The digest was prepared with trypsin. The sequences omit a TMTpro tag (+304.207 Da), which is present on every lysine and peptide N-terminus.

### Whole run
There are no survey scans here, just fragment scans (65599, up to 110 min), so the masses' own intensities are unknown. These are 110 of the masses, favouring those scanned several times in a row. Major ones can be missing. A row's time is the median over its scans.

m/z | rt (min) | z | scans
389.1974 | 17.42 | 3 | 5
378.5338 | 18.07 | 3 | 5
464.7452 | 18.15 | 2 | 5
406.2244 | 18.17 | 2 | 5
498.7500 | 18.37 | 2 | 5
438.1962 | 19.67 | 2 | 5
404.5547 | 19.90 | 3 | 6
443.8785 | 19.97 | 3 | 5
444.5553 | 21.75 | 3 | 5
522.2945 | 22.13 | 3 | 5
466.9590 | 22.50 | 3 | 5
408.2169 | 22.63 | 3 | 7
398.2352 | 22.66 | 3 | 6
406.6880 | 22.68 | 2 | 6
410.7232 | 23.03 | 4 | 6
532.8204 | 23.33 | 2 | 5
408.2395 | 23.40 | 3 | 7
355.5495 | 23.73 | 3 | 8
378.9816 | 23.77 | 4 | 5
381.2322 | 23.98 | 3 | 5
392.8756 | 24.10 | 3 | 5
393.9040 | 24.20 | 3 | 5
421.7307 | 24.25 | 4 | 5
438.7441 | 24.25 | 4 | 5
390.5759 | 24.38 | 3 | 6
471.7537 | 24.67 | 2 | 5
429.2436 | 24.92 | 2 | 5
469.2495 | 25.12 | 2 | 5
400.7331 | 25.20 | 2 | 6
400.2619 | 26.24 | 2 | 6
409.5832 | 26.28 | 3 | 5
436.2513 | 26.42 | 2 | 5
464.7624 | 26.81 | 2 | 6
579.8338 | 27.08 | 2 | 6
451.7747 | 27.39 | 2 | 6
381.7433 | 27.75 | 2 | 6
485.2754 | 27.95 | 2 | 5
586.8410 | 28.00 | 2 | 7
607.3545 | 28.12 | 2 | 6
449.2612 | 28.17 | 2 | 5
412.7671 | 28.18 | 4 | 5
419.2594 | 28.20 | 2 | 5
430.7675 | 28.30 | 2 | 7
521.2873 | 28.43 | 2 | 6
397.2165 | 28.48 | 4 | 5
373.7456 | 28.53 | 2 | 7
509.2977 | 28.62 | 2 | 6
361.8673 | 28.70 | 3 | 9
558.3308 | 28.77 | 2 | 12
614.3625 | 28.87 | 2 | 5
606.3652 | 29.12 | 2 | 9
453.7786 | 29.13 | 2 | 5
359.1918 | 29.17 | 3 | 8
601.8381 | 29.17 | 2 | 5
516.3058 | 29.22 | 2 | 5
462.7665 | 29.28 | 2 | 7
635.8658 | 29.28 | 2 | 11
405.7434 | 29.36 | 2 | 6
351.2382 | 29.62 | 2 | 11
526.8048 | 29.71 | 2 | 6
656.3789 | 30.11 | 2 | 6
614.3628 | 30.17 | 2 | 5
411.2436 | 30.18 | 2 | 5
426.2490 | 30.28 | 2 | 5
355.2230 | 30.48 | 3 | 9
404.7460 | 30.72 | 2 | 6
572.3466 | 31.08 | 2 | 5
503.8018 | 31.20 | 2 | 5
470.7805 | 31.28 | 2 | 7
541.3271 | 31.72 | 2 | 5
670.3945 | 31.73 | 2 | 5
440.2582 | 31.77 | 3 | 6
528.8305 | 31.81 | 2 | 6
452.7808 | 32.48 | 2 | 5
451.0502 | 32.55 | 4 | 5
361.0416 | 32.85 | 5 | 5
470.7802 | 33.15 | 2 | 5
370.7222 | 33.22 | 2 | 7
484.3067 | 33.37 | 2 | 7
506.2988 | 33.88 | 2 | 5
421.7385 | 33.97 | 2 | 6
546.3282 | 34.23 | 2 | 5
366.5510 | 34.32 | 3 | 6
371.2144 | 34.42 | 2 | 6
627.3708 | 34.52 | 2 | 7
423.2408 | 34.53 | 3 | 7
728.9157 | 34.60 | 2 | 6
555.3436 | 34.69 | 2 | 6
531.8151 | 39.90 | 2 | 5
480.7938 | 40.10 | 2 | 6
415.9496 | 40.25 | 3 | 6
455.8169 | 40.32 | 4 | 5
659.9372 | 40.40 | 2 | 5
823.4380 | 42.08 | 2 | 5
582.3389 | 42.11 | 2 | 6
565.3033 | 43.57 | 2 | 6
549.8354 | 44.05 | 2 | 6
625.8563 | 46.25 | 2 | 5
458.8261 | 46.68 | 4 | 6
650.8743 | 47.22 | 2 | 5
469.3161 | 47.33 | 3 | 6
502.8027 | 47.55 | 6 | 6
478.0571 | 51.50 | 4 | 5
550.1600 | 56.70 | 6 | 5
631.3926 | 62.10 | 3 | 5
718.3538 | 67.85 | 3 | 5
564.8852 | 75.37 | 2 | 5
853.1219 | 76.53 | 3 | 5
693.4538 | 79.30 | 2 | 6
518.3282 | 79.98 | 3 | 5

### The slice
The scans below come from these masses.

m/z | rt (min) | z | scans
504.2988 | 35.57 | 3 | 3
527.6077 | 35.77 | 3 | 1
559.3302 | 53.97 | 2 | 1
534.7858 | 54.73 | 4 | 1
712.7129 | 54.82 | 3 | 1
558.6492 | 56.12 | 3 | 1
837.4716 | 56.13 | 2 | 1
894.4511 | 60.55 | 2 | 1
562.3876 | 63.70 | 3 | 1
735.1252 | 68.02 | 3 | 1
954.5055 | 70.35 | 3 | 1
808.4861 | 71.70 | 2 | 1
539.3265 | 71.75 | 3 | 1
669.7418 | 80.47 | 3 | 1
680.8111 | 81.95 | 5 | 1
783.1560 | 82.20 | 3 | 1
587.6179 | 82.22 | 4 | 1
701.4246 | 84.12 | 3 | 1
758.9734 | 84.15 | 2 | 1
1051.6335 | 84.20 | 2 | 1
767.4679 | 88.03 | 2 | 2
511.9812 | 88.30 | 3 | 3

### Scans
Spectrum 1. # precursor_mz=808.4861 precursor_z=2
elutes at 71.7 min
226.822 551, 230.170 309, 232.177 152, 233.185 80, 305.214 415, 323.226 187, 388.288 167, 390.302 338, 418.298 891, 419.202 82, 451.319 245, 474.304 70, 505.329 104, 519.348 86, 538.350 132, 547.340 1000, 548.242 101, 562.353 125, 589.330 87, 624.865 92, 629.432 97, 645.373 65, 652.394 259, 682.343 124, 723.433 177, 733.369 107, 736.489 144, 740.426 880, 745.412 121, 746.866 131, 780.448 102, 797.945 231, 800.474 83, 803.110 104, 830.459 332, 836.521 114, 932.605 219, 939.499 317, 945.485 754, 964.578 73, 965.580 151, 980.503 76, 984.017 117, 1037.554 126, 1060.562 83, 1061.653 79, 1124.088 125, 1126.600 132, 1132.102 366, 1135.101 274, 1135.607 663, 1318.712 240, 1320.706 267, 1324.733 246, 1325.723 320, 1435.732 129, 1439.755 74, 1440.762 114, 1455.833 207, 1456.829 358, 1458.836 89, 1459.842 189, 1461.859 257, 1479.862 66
Peak identities: 451.32 -> y_1 +K, 538.35 -> y_2 +S, 780.45 -> y_4 +QN, 418.30 -> b_1 +L, 505.33 -> b_2 +S, 652.39 -> b_3 +F, 723.43 -> b_4 +A, 836.52 -> b_5 +L, 964.58 -> b_6 +Q, 390.30 -> a_1, 305.21 -> tag ion
Suggested sequence: LSFALQNSK, probability 99%

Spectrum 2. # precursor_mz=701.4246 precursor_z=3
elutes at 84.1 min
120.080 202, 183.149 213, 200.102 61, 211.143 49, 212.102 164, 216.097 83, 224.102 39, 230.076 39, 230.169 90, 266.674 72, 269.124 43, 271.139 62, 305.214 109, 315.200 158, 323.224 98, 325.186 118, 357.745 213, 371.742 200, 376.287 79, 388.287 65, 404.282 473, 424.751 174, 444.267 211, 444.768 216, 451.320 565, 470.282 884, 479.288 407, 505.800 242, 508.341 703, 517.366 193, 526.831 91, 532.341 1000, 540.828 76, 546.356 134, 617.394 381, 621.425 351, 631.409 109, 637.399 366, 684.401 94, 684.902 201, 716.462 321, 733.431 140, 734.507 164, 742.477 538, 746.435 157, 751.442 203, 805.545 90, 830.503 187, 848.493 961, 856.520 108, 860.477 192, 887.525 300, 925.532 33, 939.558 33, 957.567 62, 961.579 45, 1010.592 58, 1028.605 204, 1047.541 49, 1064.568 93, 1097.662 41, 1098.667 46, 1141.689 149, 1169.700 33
Peak identities: 451.32 -> y_1 +K, 637.40 -> y_2 +W, 751.44 -> y_3 +N, 848.49 -> y_4 +P, 424.75 -> y_4^2, 961.58 -> y_5 +I, 404.28 -> b_1 +V, 532.34 -> b_2 +Q, 742.48 -> b_4 +PI, 856.52 -> b_5 +N, 957.57 -> b_6 +T, 1028.61 -> b_7 +A, 1141.69 -> b_8 +L, 733.43 -> y_3-H2O, 939.56 -> b_6-H2O, 1010.59 -> b_7-H2O, 376.29 -> a_1, 325.19 -> int PIN, 305.21 -> tag ion
Suggested sequence: VQPINTALIPNWK, probability 99%
Likely also present: AVAAVNGPIAQALIGK, charge 3, m/z 701.11; its peaks: 508.34 -> y_2, 546.36 -> b_3, 617.39 -> b_4, 621.43 -> y_3, 716.46 -> b_5, 734.51 -> y_4, 805.55 -> y_5, 830.50 -> b_6, 887.53 -> b_7, 1097.66 -> b_9

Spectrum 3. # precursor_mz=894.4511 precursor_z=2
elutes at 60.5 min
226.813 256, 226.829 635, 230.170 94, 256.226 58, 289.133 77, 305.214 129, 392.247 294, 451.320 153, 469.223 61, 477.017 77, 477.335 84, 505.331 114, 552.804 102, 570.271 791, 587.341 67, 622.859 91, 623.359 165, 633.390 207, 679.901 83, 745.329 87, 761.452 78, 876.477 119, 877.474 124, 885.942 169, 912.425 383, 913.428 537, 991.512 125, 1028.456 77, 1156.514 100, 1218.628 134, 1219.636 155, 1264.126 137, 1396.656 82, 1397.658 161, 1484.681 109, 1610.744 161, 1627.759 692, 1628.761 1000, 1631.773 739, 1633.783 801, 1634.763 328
Peak identities: 469.22 -> y_3 +YMR, 570.27 -> y_4 +T, 912.43 -> y_7 +NLD, 1396.66 -> y_11, 392.25 -> b_1 +S, 505.33 -> b_2 +L, 633.39 -> b_3 +Q, 761.45 -> b_4 +Q, 876.48 -> b_5 +D, 1218.63 -> b_8 +NLD, 289.13 -> y_2-NH3, 477.34 -> a_2, 885.94 -> precursor-NH3^2, 305.21 -> tag ion, 877.47 -> b_5 isotope, 1219.64 -> b_8 isotope
Suggested sequence: SLQQDNLDTYMR, probability 99%

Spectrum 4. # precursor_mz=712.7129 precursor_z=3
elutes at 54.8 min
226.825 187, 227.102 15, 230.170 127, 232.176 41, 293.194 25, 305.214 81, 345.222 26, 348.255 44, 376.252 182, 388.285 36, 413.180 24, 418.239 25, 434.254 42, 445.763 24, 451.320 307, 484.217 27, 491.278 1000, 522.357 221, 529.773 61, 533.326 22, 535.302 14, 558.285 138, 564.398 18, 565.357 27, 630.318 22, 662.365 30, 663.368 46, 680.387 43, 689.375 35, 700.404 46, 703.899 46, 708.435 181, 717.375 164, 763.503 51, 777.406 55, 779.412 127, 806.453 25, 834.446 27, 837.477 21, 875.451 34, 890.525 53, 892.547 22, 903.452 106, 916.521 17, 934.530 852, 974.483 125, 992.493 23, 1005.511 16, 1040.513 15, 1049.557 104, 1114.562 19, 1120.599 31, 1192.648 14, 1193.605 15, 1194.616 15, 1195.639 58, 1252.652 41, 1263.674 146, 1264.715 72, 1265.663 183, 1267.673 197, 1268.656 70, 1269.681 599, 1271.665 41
Peak identities: 451.32 -> y_1 +K, 565.36 -> y_2 +N, 680.39 -> y_3 +D, 890.53 -> y_5 +PL, 445.76 -> y_5^2, 1193.61 -> y_8 +DGM, 535.30 -> b_2 +TE, 806.45 -> b_5 +IGT, 529.77 -> b_7^2 +HD, 558.29 -> b_8^2 +G, 663.37 -> y_3-NH3, 1040.51 -> b_7-H2O, 305.21 -> tag ion, 1194.62 -> y_8 isotope
Suggested sequence: TEIGTHDGMPLDNK, probability 90%
Likely also present: ADPEWAK, charge 2, m/z 712.90; its peaks: 491.28 -> b_2, 522.36 -> y_2, 708.44 -> y_3, 717.38 -> b_4, 837.48 -> y_4, 903.45 -> b_5, 934.53 -> y_5, 974.48 -> b_6, 1049.56 -> y_6

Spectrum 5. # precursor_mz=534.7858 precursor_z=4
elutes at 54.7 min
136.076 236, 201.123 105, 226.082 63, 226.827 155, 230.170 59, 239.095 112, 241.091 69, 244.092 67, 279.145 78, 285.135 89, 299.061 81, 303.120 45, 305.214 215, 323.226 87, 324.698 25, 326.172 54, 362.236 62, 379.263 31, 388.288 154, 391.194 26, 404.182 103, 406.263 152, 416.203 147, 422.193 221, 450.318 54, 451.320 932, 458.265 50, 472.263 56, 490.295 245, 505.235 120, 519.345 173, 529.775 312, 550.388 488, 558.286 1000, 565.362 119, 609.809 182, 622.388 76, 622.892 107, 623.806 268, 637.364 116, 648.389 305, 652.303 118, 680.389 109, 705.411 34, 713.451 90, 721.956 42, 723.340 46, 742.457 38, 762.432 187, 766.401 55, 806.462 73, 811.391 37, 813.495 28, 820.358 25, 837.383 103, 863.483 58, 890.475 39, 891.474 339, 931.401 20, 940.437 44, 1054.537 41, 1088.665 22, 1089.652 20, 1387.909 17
The same neutral mass as scan 4, at another charge and at about the same time. Recurring here: that scan's b_5, b_7^2, b_8^2, y_1, y_2 and y_3.
Peak identities: 451.32 -> y_1 +K, 565.36 -> y_2 +N, 680.39 -> y_3 +D, 406.26 -> b_1 +T, 648.39 -> b_3 +EI, 705.41 -> b_4 +G, 806.46 -> b_5 +T, 472.26 -> b_6^2 +H, 529.78 -> b_7^2 +D, 558.29 -> b_8^2 +G, 623.81 -> b_9^2 +M, 326.17 -> int PLD, 305.21 -> tag ion
Suggested sequence: TEIGTHDGMPLDNK, probability 98%

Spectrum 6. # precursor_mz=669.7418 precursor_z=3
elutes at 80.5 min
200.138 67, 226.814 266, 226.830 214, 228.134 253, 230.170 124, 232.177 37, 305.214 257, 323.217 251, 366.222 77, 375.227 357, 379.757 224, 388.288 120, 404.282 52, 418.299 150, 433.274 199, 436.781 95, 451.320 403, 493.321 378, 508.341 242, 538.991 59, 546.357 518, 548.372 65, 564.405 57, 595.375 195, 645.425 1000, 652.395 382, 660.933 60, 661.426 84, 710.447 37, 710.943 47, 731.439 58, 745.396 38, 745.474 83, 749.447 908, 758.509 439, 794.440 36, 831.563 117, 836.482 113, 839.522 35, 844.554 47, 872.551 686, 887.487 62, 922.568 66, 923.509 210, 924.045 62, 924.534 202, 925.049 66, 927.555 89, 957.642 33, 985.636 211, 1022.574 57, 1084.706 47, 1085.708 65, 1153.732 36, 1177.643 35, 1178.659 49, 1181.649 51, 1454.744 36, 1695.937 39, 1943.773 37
Peak identities: 451.32 -> y_1 +K, 508.34 -> y_2 +G, 595.38 -> y_3 +S, 652.40 -> y_4 +G, 749.45 -> y_5 +P, 375.23 -> y_5^2, 836.48 -> y_6 +S, 923.51 -> y_7 +S, 1022.57 -> y_8 +V, 731.44 -> y_12^2, 433.27 -> b_1 +Q, 546.36 -> b_2 +L, 645.43 -> b_3 +V, 758.51 -> b_4 +L, 872.55 -> b_5 +N, 985.64 -> b_6 +L, 1084.71 -> b_7 +V, 366.22 -> y_5-H2O^2, 1153.73 -> b_8-H2O, 844.55 -> a_5, 957.64 -> a_6, 200.14 -> int LN-CO, 228.13 -> int LN, 305.21 -> tag ion
Suggested sequence: QLVLNLVSSPGSGK, probability 99%

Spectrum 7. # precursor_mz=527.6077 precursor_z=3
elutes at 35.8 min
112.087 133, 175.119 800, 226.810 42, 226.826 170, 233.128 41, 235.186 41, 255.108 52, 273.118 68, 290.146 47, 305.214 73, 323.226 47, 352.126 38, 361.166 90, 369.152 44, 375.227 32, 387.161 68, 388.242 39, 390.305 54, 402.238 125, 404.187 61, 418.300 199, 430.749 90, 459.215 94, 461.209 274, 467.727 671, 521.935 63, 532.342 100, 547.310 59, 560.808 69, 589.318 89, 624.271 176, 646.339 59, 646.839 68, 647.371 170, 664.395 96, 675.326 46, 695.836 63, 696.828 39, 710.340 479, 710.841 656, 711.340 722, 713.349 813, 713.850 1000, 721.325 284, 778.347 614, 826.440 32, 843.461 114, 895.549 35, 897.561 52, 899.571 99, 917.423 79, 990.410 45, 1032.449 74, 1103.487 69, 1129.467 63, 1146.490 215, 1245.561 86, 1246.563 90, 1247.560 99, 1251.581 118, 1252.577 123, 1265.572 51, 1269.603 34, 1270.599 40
Peak identities: 175.12 -> y_1 +R, 290.15 -> y_2 +D, 404.19 -> y_3 +N, 461.21 -> y_4 +G, 624.27 -> y_5 +Y, 721.33 -> y_6 +P, 361.17 -> y_6^2, 778.35 -> y_7 +G, 467.73 -> y_8^2 +R, 418.30 -> b_1 +I, 532.34 -> b_2 +N, 647.37 -> b_3 +D, 402.24 -> b_4^2 +R, 430.75 -> b_5^2 +G, 560.81 -> b_7^2 +PY, 589.32 -> b_8^2 +G, 646.34 -> b_9^2 +N, 273.12 -> y_2-NH3, 387.16 -> y_3-NH3, 917.42 -> y_8-NH3, 459.22 -> y_8-NH3^2, 1032.45 -> y_9-NH3, 1146.49 -> y_10-NH3, 843.46 -> b_5-NH3, 390.31 -> a_1, 521.94 -> precursor-NH3^3, 112.09 -> R-NH3 immonium, 305.21 -> tag ion, 646.84 -> b_9^2 isotope
Suggested sequence: INDRGPYGNDR, probability 99%

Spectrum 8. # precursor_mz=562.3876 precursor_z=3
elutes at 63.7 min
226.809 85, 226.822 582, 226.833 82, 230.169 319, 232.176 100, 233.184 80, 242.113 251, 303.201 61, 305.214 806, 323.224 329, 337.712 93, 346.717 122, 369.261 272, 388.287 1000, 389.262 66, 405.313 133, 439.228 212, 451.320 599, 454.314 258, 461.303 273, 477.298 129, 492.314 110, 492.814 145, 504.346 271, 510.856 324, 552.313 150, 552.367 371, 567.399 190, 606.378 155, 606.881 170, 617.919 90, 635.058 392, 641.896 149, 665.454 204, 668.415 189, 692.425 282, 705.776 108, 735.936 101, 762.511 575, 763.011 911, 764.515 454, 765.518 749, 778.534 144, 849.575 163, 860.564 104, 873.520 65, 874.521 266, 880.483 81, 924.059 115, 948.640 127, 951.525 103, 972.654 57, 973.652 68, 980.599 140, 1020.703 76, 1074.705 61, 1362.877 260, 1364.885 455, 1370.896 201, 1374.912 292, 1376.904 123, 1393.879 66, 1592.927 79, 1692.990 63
Peak identities: 451.32 -> y_1 +K, 552.37 -> y_2 +T, 665.45 -> y_3 +L, 778.53 -> y_4 +L, 849.58 -> y_5 +A, 948.64 -> y_6 +V, 369.26 -> b_1^2 +K, 454.31 -> b_3^2 +VA, 1020.70 -> b_4 +L, 510.86 -> b_4^2, 567.40 -> b_5^2 +L, 617.92 -> b_6^2 +T, 305.21 -> tag ion
Suggested sequence: KVALLTK, probability 99%

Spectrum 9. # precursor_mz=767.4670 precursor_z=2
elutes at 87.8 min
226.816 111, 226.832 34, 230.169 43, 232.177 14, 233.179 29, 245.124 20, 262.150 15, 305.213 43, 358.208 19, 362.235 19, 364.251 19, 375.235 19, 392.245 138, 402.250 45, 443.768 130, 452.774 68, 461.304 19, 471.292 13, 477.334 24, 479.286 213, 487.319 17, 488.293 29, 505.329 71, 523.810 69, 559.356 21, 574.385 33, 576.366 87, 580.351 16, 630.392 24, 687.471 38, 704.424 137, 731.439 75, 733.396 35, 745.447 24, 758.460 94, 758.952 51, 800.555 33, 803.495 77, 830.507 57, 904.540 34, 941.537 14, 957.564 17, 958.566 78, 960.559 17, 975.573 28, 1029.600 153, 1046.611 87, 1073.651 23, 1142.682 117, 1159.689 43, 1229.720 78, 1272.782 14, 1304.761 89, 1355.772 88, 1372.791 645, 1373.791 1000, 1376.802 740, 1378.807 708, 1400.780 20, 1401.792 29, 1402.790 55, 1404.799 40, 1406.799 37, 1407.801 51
Peak identities: 262.15 -> y_2 +SR, 375.24 -> y_3 +L, 559.36 -> y_5 +AL, 630.39 -> y_6 +A, 731.44 -> y_7 +T, 830.51 -> y_8 +V, 958.57 -> y_9 +Q, 1029.60 -> y_10 +A, 1142.68 -> y_11 +L, 392.25 -> b_1 +S, 505.33 -> b_2 +L, 576.37 -> b_3 +A, 704.42 -> b_4 +Q, 803.50 -> b_5 +V, 904.54 -> b_6 +T, 975.57 -> b_7 +A, 1046.61 -> b_8 +A, 1159.69 -> b_9 +L, 1272.78 -> b_10 +L, 245.12 -> y_2-NH3, 358.21 -> y_3-NH3, 471.29 -> y_4-NH3, 941.54 -> y_9-NH3, 487.32 -> b_2-H2O, 957.56 -> b_7-H2O, 364.25 -> a_1, 477.33 -> a_2, 758.46 -> precursor-H2O^2, 758.95 -> precursor-NH3^2, 305.21 -> tag ion
Suggested sequence: SLAQVTAALLSR, probability 99%

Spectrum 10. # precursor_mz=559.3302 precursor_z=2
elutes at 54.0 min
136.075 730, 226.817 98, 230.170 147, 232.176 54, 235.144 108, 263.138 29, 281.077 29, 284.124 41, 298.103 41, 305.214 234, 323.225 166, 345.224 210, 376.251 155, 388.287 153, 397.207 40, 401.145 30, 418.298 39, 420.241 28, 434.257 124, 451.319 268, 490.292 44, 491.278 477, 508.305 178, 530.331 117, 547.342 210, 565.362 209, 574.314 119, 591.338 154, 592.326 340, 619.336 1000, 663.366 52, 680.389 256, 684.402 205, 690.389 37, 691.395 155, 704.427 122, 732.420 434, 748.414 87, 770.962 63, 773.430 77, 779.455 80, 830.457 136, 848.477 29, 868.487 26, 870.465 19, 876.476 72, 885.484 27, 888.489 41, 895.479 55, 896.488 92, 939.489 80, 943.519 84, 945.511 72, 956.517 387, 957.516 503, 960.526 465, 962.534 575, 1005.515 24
Peak identities: 345.22 -> y_3 +GLR, 684.40 -> y_6 +LPE, 434.26 -> b_1 +E, 547.34 -> b_2 +L, 773.43 -> b_4 +PE, 830.46 -> b_5 +G, 305.21 -> tag ion
Suggested sequence: ELPEGLR, probability 75%

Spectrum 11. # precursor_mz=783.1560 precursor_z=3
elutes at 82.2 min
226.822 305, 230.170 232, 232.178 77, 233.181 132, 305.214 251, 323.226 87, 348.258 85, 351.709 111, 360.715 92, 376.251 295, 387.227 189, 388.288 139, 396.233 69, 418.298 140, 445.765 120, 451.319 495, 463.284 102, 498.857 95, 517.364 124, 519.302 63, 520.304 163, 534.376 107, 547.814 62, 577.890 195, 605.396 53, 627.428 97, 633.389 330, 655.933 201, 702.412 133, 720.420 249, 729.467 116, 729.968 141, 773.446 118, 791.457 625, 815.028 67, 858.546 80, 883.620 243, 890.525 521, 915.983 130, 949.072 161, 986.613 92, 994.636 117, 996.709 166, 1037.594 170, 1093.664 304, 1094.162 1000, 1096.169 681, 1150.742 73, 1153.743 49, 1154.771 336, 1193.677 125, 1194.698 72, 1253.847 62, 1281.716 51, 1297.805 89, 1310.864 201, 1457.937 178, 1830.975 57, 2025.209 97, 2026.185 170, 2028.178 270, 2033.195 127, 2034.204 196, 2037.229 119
Peak identities: 451.32 -> y_1 +K, 883.62 -> y_2 +K, 996.71 -> y_3 +L, 498.86 -> y_3^2, 534.38 -> y_4^2 +A, 1154.77 -> y_5 +S, 577.89 -> y_5^2, 1253.85 -> y_6 +V, 627.43 -> y_6^2, 1310.86 -> y_7 +G, 655.93 -> y_7^2, 1457.94 -> y_8 +F, 729.47 -> y_8^2, 986.61 -> y_14^2, 376.25 -> b_1 +A, 463.28 -> b_2 +S, 520.30 -> b_3 +G, 633.39 -> b_4 +L, 720.42 -> b_5 +S, 791.46 -> b_6 +A, 890.53 -> b_7 +V, 1037.59 -> b_8 +F, 1193.68 -> b_10 +GV, 949.07 -> b_14^2, 702.41 -> b_5-H2O, 773.45 -> b_6-H2O, 348.26 -> a_1, 605.40 -> a_4, 305.21 -> tag ion, 729.97 -> y_8^2 isotope
Suggested sequence: ASGLSAVFGVSALKK, probability 99%

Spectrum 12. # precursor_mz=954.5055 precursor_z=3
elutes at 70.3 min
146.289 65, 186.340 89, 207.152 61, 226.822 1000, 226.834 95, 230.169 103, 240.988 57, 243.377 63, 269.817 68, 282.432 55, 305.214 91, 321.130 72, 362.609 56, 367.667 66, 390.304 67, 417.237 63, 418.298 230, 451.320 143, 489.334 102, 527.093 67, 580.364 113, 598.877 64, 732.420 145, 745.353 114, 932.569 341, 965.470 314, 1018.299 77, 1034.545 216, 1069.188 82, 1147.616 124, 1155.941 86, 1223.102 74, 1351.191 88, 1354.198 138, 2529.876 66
Peak identities: -
Suggested sequence: unknown

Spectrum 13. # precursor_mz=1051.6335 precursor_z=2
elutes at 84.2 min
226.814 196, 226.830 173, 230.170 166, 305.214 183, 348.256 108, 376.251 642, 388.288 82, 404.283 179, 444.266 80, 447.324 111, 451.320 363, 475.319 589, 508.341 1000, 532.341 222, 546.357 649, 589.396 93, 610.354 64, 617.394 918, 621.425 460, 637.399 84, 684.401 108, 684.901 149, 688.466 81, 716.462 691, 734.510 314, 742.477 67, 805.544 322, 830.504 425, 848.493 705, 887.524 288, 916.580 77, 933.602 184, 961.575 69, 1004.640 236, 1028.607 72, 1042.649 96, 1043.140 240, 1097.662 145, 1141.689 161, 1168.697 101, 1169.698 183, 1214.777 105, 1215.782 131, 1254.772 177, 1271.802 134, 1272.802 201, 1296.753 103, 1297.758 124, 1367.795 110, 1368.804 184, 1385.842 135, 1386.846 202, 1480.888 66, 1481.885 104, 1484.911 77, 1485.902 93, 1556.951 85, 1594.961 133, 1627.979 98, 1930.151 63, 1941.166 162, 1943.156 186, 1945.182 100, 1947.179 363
The same neutral mass as scan 2, in a different charge state and at about the same time. Recurring here: scan 2's b_2, b_4, b_7, b_8, y_1, y_2, y_4 and y_5.
Peak identities: 451.32 -> y_1 +K, 637.40 -> y_2 +W, 848.49 -> y_4 +PN, 961.58 -> y_5 +I, 404.28 -> b_1 +V, 532.34 -> b_2 +Q, 742.48 -> b_4 +PI, 1028.61 -> b_7 +NTA, 1141.69 -> b_8 +L, 1254.77 -> b_9 +I, 305.21 -> tag ion
Suggested sequence: VQPINTALIPNWK, probability 99%
Likely also present: AVAAVNGPIAQALIGK, charge 2, m/z 1051.15; its peaks: 475.32 -> b_2, 508.34 -> y_2, 546.36 -> b_3, 617.39 -> b_4, 621.43 -> y_3, 716.46 -> b_5, 734.51 -> y_4, 805.54 -> y_5, 830.50 -> b_6, 887.52 -> b_7, 933.60 -> y_6, 1004.64 -> y_7, 1097.66 -> b_9, 1168.70 -> b_10, 1214.78 -> y_9, 1271.80 -> y_10, 1296.75 -> b_11, 1367.80 -> b_12, 1385.84 -> y_11, 1480.89 -> b_13, 1484.91 -> y_12

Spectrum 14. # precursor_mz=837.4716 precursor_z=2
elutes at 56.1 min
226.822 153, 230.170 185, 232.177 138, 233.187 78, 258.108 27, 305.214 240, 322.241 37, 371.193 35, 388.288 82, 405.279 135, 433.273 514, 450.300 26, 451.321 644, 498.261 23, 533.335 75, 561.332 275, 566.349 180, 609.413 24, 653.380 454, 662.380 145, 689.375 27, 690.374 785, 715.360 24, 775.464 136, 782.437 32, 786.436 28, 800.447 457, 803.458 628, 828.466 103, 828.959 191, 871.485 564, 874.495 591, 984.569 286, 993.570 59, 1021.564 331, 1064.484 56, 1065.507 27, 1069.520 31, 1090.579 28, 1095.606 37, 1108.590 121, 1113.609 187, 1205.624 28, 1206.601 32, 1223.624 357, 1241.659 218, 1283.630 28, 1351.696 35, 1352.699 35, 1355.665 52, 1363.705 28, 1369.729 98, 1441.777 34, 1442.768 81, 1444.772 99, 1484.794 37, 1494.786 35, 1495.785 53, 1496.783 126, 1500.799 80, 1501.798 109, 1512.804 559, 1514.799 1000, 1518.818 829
Peak identities: 451.32 -> y_1 +K, 566.35 -> y_2 +D, 653.38 -> y_3 +S, 800.45 -> y_4 +F, 871.49 -> y_5 +A, 984.57 -> y_6 +I, 1113.61 -> y_7 +E, 1241.66 -> y_8 +Q, 433.27 -> b_1 +Q, 561.33 -> b_2 +Q, 690.37 -> b_3 +E, 803.46 -> b_4 +I, 874.50 -> b_5 +A, 1021.56 -> b_6 +F, 1108.59 -> b_7 +S, 1223.62 -> b_8 +D, 782.44 -> y_4-H2O, 1095.61 -> y_7-H2O, 786.44 -> b_4-NH3, 1090.58 -> b_7-H2O, 1206.60 -> b_8-NH3, 405.28 -> a_1, 533.34 -> a_2, 662.38 -> a_3, 775.46 -> a_4, 993.57 -> a_6, 828.47 -> precursor-H2O^2, 828.96 -> precursor-NH3^2, 258.11 -> int QE, 371.19 -> int QEI, 305.21 -> tag ion
Suggested sequence: QQEIAFSDK, probability 99%

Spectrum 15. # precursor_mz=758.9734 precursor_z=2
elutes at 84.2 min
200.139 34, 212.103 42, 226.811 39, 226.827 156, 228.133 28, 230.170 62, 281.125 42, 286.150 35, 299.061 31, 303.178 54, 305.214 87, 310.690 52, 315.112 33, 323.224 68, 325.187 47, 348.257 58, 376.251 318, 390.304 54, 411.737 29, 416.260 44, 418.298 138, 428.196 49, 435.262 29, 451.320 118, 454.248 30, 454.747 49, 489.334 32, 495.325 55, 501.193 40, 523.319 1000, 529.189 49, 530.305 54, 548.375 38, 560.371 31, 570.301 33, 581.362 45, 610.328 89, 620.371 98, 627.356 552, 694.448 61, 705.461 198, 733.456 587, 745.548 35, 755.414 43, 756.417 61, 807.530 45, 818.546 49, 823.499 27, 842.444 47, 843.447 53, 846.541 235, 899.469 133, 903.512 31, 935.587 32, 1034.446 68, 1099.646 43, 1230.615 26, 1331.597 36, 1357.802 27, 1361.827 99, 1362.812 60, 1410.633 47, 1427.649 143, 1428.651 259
Peak identities: 451.32 -> y_1 +K, 823.50 -> y_4 +LQM, 1099.65 -> y_6 +YL, 418.30 -> b_1 +I, 581.36 -> b_2 +Y, 694.45 -> b_3 +L, 807.53 -> b_4 +L, 935.59 -> b_5 +Q, 390.30 -> a_1, 305.21 -> tag ion
Suggested sequence: IYLLQMK, probability 90%

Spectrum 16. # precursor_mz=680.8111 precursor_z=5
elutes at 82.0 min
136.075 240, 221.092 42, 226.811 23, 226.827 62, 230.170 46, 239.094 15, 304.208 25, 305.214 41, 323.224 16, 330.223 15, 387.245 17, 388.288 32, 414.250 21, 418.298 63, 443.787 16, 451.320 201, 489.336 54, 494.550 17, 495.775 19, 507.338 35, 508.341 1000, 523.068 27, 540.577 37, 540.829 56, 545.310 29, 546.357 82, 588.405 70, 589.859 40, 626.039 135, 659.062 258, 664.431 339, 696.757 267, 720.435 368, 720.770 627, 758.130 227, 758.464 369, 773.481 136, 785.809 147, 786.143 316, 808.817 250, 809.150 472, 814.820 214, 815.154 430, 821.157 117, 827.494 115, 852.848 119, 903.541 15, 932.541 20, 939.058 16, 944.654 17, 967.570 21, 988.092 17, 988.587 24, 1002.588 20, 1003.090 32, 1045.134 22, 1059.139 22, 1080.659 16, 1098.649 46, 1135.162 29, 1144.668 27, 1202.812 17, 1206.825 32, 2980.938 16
Peak identities: 451.32 -> y_1 +K, 508.34 -> y_2 +G, 304.21 -> y_3^2 +V, 664.43 -> y_4 +G, 827.49 -> y_5 +Y, 414.25 -> y_5^2, 418.30 -> b_1 +I, 489.34 -> b_2 +A, 546.36 -> b_3 +G, 773.48 -> b_5 +IN, 1098.65 -> b_8 +IPD, 626.04 -> b_12^3, 988.09 -> b_13^2 +V, 659.06 -> b_13^3, 696.76 -> b_14^3 +I, 720.44 -> b_15^3 +A, 758.13 -> b_16^3 +L, 221.09 -> int YG, 136.08 -> Y immonium, 305.21 -> tag ion, 720.77 -> b_15^3 isotope, 758.46 -> b_16^3 isotope, 988.59 -> b_13^2 isotope
Suggested sequence: IAGINIPDHKHAVIALTSIYGVGK, probability 99%

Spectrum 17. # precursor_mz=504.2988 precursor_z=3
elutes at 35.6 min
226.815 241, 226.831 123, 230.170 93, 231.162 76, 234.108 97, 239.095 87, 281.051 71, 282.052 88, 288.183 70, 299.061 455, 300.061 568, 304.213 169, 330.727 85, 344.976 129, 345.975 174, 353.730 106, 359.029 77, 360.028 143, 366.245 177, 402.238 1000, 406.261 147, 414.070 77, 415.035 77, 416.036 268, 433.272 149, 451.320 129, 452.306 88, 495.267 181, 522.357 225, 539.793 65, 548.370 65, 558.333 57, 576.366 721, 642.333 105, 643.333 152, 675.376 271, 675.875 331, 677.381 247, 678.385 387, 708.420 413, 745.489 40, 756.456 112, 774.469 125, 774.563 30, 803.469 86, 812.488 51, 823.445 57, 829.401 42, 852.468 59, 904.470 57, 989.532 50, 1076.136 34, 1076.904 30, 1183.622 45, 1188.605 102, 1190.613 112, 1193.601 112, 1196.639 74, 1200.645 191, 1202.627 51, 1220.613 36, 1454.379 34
Peak identities: 451.32 -> y_1 +K, 522.36 -> y_2 +A, 708.42 -> y_4 +AD, 823.45 -> y_5 +N(deam), 231.16 -> b_1^2 +R, 288.18 -> b_2^2 +N, 803.47 -> b_4 +IN(deam), 402.24 -> b_4^2, 989.53 -> b_6 +AD, 495.27 -> b_6^2, 558.33 -> b_2-NH3
Suggested sequence: RNIN(deam)ADAK, probability 99%

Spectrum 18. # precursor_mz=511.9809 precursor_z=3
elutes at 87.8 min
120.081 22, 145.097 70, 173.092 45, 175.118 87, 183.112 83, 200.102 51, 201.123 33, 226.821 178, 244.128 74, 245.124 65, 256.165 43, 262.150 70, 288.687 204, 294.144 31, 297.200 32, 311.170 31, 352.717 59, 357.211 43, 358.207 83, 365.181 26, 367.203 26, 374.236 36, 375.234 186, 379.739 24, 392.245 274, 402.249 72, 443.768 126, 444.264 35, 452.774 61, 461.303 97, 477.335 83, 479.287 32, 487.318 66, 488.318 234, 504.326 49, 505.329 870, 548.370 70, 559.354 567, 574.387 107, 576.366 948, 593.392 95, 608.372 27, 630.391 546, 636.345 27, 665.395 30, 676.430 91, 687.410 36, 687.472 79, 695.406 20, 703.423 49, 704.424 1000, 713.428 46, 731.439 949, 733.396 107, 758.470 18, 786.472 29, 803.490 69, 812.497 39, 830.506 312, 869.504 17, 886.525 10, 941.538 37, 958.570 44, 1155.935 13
The same neutral mass as scan 9, at another charge and at about the same time. Shared peaks include scan 9's b_5, y_2, y_3, y_5, y_6, y_7, y_8 and y_9.
Peak identities: 175.12 -> y_1 +R, 262.15 -> y_2 +S, 375.23 -> y_3 +L, 488.32 -> y_4 +L, 559.35 -> y_5 +A, 630.39 -> y_6 +A, 731.44 -> y_7 +T, 830.51 -> y_8 +V, 958.57 -> y_9 +Q, 392.25 -> b_1 +S, 505.33 -> b_2 +L, 576.37 -> b_3 +A, 704.42 -> b_4 +Q, 803.49 -> b_5 +V, 245.12 -> y_2-NH3, 358.21 -> y_3-NH3, 713.43 -> y_7-H2O, 812.50 -> y_8-H2O, 941.54 -> y_9-NH3, 487.32 -> b_2-H2O, 786.47 -> b_5-NH3, 886.53 -> b_6-H2O, 477.34 -> a_2, 548.37 -> a_3, 676.43 -> a_4, 145.10 -> int TA-CO, 173.09 -> int TA, 183.11 -> int VT-H2O, 200.10 -> int AQ, 201.12 -> int VT, 244.13 -> int TAA, 256.17 -> int AAL, 357.21 -> int TAAL
Suggested sequence: SLAQVTAALLSR, probability 99%

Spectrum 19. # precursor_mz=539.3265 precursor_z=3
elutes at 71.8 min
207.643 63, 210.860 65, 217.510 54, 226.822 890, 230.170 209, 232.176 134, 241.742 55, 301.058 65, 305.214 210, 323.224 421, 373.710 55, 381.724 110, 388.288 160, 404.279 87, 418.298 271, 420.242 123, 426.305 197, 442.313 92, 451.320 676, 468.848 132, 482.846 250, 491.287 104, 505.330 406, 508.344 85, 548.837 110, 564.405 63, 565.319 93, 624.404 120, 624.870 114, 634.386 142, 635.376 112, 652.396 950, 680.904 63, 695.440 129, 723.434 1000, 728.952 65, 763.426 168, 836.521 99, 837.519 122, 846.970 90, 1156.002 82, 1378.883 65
The same neutral mass as scan 1, at another charge and at about the same time. Recurring here: scan 1's b_1, b_2, b_3, b_4, b_5 and y_1.
Peak identities: 451.32 -> y_1 +K, 418.30 -> b_1 +L, 505.33 -> b_2 +S, 652.40 -> b_3 +F, 723.43 -> b_4 +A, 836.52 -> b_5 +L, 635.38 -> y_3-NH3, 763.43 -> y_4-NH3, 381.72 -> y_4-H2O^2, 634.39 -> b_3-H2O, 624.40 -> a_3, 695.44 -> a_4, 305.21 -> tag ion
Suggested sequence: LSFALQNSK, probability 99%

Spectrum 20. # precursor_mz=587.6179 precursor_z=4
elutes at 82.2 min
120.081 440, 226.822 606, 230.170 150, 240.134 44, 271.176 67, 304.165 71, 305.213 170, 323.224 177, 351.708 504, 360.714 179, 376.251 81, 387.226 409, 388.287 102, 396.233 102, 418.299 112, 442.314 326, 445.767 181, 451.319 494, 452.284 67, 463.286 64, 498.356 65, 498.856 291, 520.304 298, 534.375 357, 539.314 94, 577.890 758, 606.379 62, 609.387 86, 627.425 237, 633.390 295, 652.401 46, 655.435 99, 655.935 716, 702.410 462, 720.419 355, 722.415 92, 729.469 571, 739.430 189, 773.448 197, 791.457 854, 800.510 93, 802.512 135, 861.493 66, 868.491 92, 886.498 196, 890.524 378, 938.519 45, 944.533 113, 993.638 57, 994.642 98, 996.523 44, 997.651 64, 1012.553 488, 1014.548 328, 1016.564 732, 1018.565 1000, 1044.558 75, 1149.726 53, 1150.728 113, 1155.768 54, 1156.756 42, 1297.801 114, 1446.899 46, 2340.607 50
Same neutral mass as scan 11, at another charge and at about the same time. Shared peaks include scan 11's b_7, y_1, y_3^2, y_4^2, y_5^2, y_6^2, y_7^2 and y_8^2.
Peak identities: 451.32 -> y_1 +K, 442.31 -> y_2^2 +K, 498.86 -> y_3^2 +L, 534.38 -> y_4^2 +A, 577.89 -> y_5^2 +S, 627.43 -> y_6^2 +V, 655.94 -> y_7^2 +G, 729.47 -> y_8^2 +F, 376.25 -> b_1 +A, 463.29 -> b_2 +S, 520.30 -> b_3 +G, 633.39 -> b_4 +L, 720.42 -> b_5 +S, 791.46 -> b_6 +A, 890.52 -> b_7 +V, 702.41 -> b_5-H2O, 773.45 -> b_6-H2O, 304.17 -> int VFG, 120.08 -> F immonium, 305.21 -> tag ion
Suggested sequence: ASGLSAVFGVSALKK, probability 99%

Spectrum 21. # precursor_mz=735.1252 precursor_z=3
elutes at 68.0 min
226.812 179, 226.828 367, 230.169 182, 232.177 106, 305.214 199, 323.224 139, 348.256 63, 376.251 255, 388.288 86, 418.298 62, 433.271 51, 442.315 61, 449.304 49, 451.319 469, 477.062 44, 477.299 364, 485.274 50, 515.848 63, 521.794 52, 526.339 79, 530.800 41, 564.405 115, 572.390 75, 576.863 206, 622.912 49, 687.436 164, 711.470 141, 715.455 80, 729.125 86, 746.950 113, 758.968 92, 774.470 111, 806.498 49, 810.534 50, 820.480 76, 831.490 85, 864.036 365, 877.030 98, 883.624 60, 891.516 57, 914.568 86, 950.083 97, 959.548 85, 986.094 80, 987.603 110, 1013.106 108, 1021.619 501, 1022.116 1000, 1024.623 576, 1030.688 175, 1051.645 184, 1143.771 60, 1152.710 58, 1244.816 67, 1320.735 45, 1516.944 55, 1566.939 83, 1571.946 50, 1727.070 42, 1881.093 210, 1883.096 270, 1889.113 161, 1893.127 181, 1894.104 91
Peak identities: 451.32 -> y_1 +K, 883.62 -> y_2 +K, 442.32 -> y_2^2, 1030.69 -> y_3 +F, 515.85 -> y_3^2, 1143.77 -> y_4 +I, 572.39 -> y_4^2, 1244.82 -> y_5 +T, 622.91 -> y_5^2, 715.46 -> y_7^2 +GQ, 1516.94 -> y_8 +S, 758.97 -> y_8^2, 1727.07 -> y_10 +PL, 864.04 -> y_10^2, 914.57 -> y_11^2 +T, 376.25 -> b_1 +A, 477.30 -> b_2 +T, 687.44 -> b_4 +PL, 774.47 -> b_5 +S, 831.49 -> b_6 +G, 959.55 -> b_7 +Q, 1320.74 -> b_10 +TIF, 877.03 -> b_11^2 +K, 806.50 -> y_9-H2O^2, 348.26 -> a_1, 449.30 -> a_2, 729.13 -> precursor-H2O^3, 305.21 -> tag ion
Suggested sequence: ATPLSGQTIFKK, probability 99%

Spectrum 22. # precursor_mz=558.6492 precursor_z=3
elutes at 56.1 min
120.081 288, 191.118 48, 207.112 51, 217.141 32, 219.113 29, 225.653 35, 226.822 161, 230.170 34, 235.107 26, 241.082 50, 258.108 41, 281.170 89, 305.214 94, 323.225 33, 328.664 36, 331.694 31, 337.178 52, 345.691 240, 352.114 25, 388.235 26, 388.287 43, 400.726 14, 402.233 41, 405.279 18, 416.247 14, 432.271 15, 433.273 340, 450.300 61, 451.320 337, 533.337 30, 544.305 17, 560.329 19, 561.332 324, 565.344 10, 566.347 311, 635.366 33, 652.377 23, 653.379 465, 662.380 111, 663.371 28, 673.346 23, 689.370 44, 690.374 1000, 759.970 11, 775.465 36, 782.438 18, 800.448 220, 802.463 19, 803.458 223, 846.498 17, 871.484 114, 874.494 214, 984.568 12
Same neutral mass as scan 14, in a different charge state and at about the same time. Recurring here: that scan's b_4, b_5, y_1, y_2, y_3, y_4, y_5 and y_6.
Peak identities: 451.32 -> y_1 +K, 566.35 -> y_2 +D, 653.38 -> y_3 +S, 800.45 -> y_4 +F, 400.73 -> y_4^2, 871.48 -> y_5 +A, 984.57 -> y_6 +I, 433.27 -> b_1 +Q, 561.33 -> b_2 +Q, 690.37 -> b_3 +E, 803.46 -> b_4 +I, 874.49 -> b_5 +A, 635.37 -> y_3-H2O, 782.44 -> y_4-H2O, 544.31 -> b_2-NH3, 673.35 -> b_3-NH3, 405.28 -> a_1, 533.34 -> a_2, 662.38 -> a_3, 775.47 -> a_4, 846.50 -> a_5, 191.12 -> int AF-CO, 207.11 -> int FS-CO, 219.11 -> int AF, 235.11 -> int FS, 258.11 -> int QE, 120.08 -> F immonium, 305.21 -> tag ion
Suggested sequence: QQEIAFSDK, probability 99%

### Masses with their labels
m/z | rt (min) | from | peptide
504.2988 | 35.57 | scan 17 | RNIN(deam)ADAK
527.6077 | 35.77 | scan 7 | INDRGPYGNDR
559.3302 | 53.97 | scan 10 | ELPEGLR (uncertain)
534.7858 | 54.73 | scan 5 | TEIGTHDGMPLDNK
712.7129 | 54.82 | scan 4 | TEIGTHDGMPLDNK
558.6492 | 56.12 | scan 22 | QQEIAFSDK
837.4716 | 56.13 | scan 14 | QQEIAFSDK
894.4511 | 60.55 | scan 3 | SLQQDNLDTYMR
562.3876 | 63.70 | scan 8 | KVALLTK
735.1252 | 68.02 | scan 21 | ATPLSGQTIFKK
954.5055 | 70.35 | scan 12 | not assigned
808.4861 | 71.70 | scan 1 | LSFALQNSK
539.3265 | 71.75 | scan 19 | LSFALQNSK
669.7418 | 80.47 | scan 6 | QLVLNLVSSPGSGK
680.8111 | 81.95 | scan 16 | IAGINIPDHKHAVIALTSIYGVGK
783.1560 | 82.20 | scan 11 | ASGLSAVFGVSALKK
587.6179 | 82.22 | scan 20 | ASGLSAVFGVSALKK
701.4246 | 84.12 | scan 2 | VQPINTALIPNWK
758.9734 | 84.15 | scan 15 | IYLLQMK
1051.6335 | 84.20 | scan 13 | VQPINTALIPNWK
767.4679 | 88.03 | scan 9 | SLAQVTAALLSR
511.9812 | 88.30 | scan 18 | SLAQVTAALLSR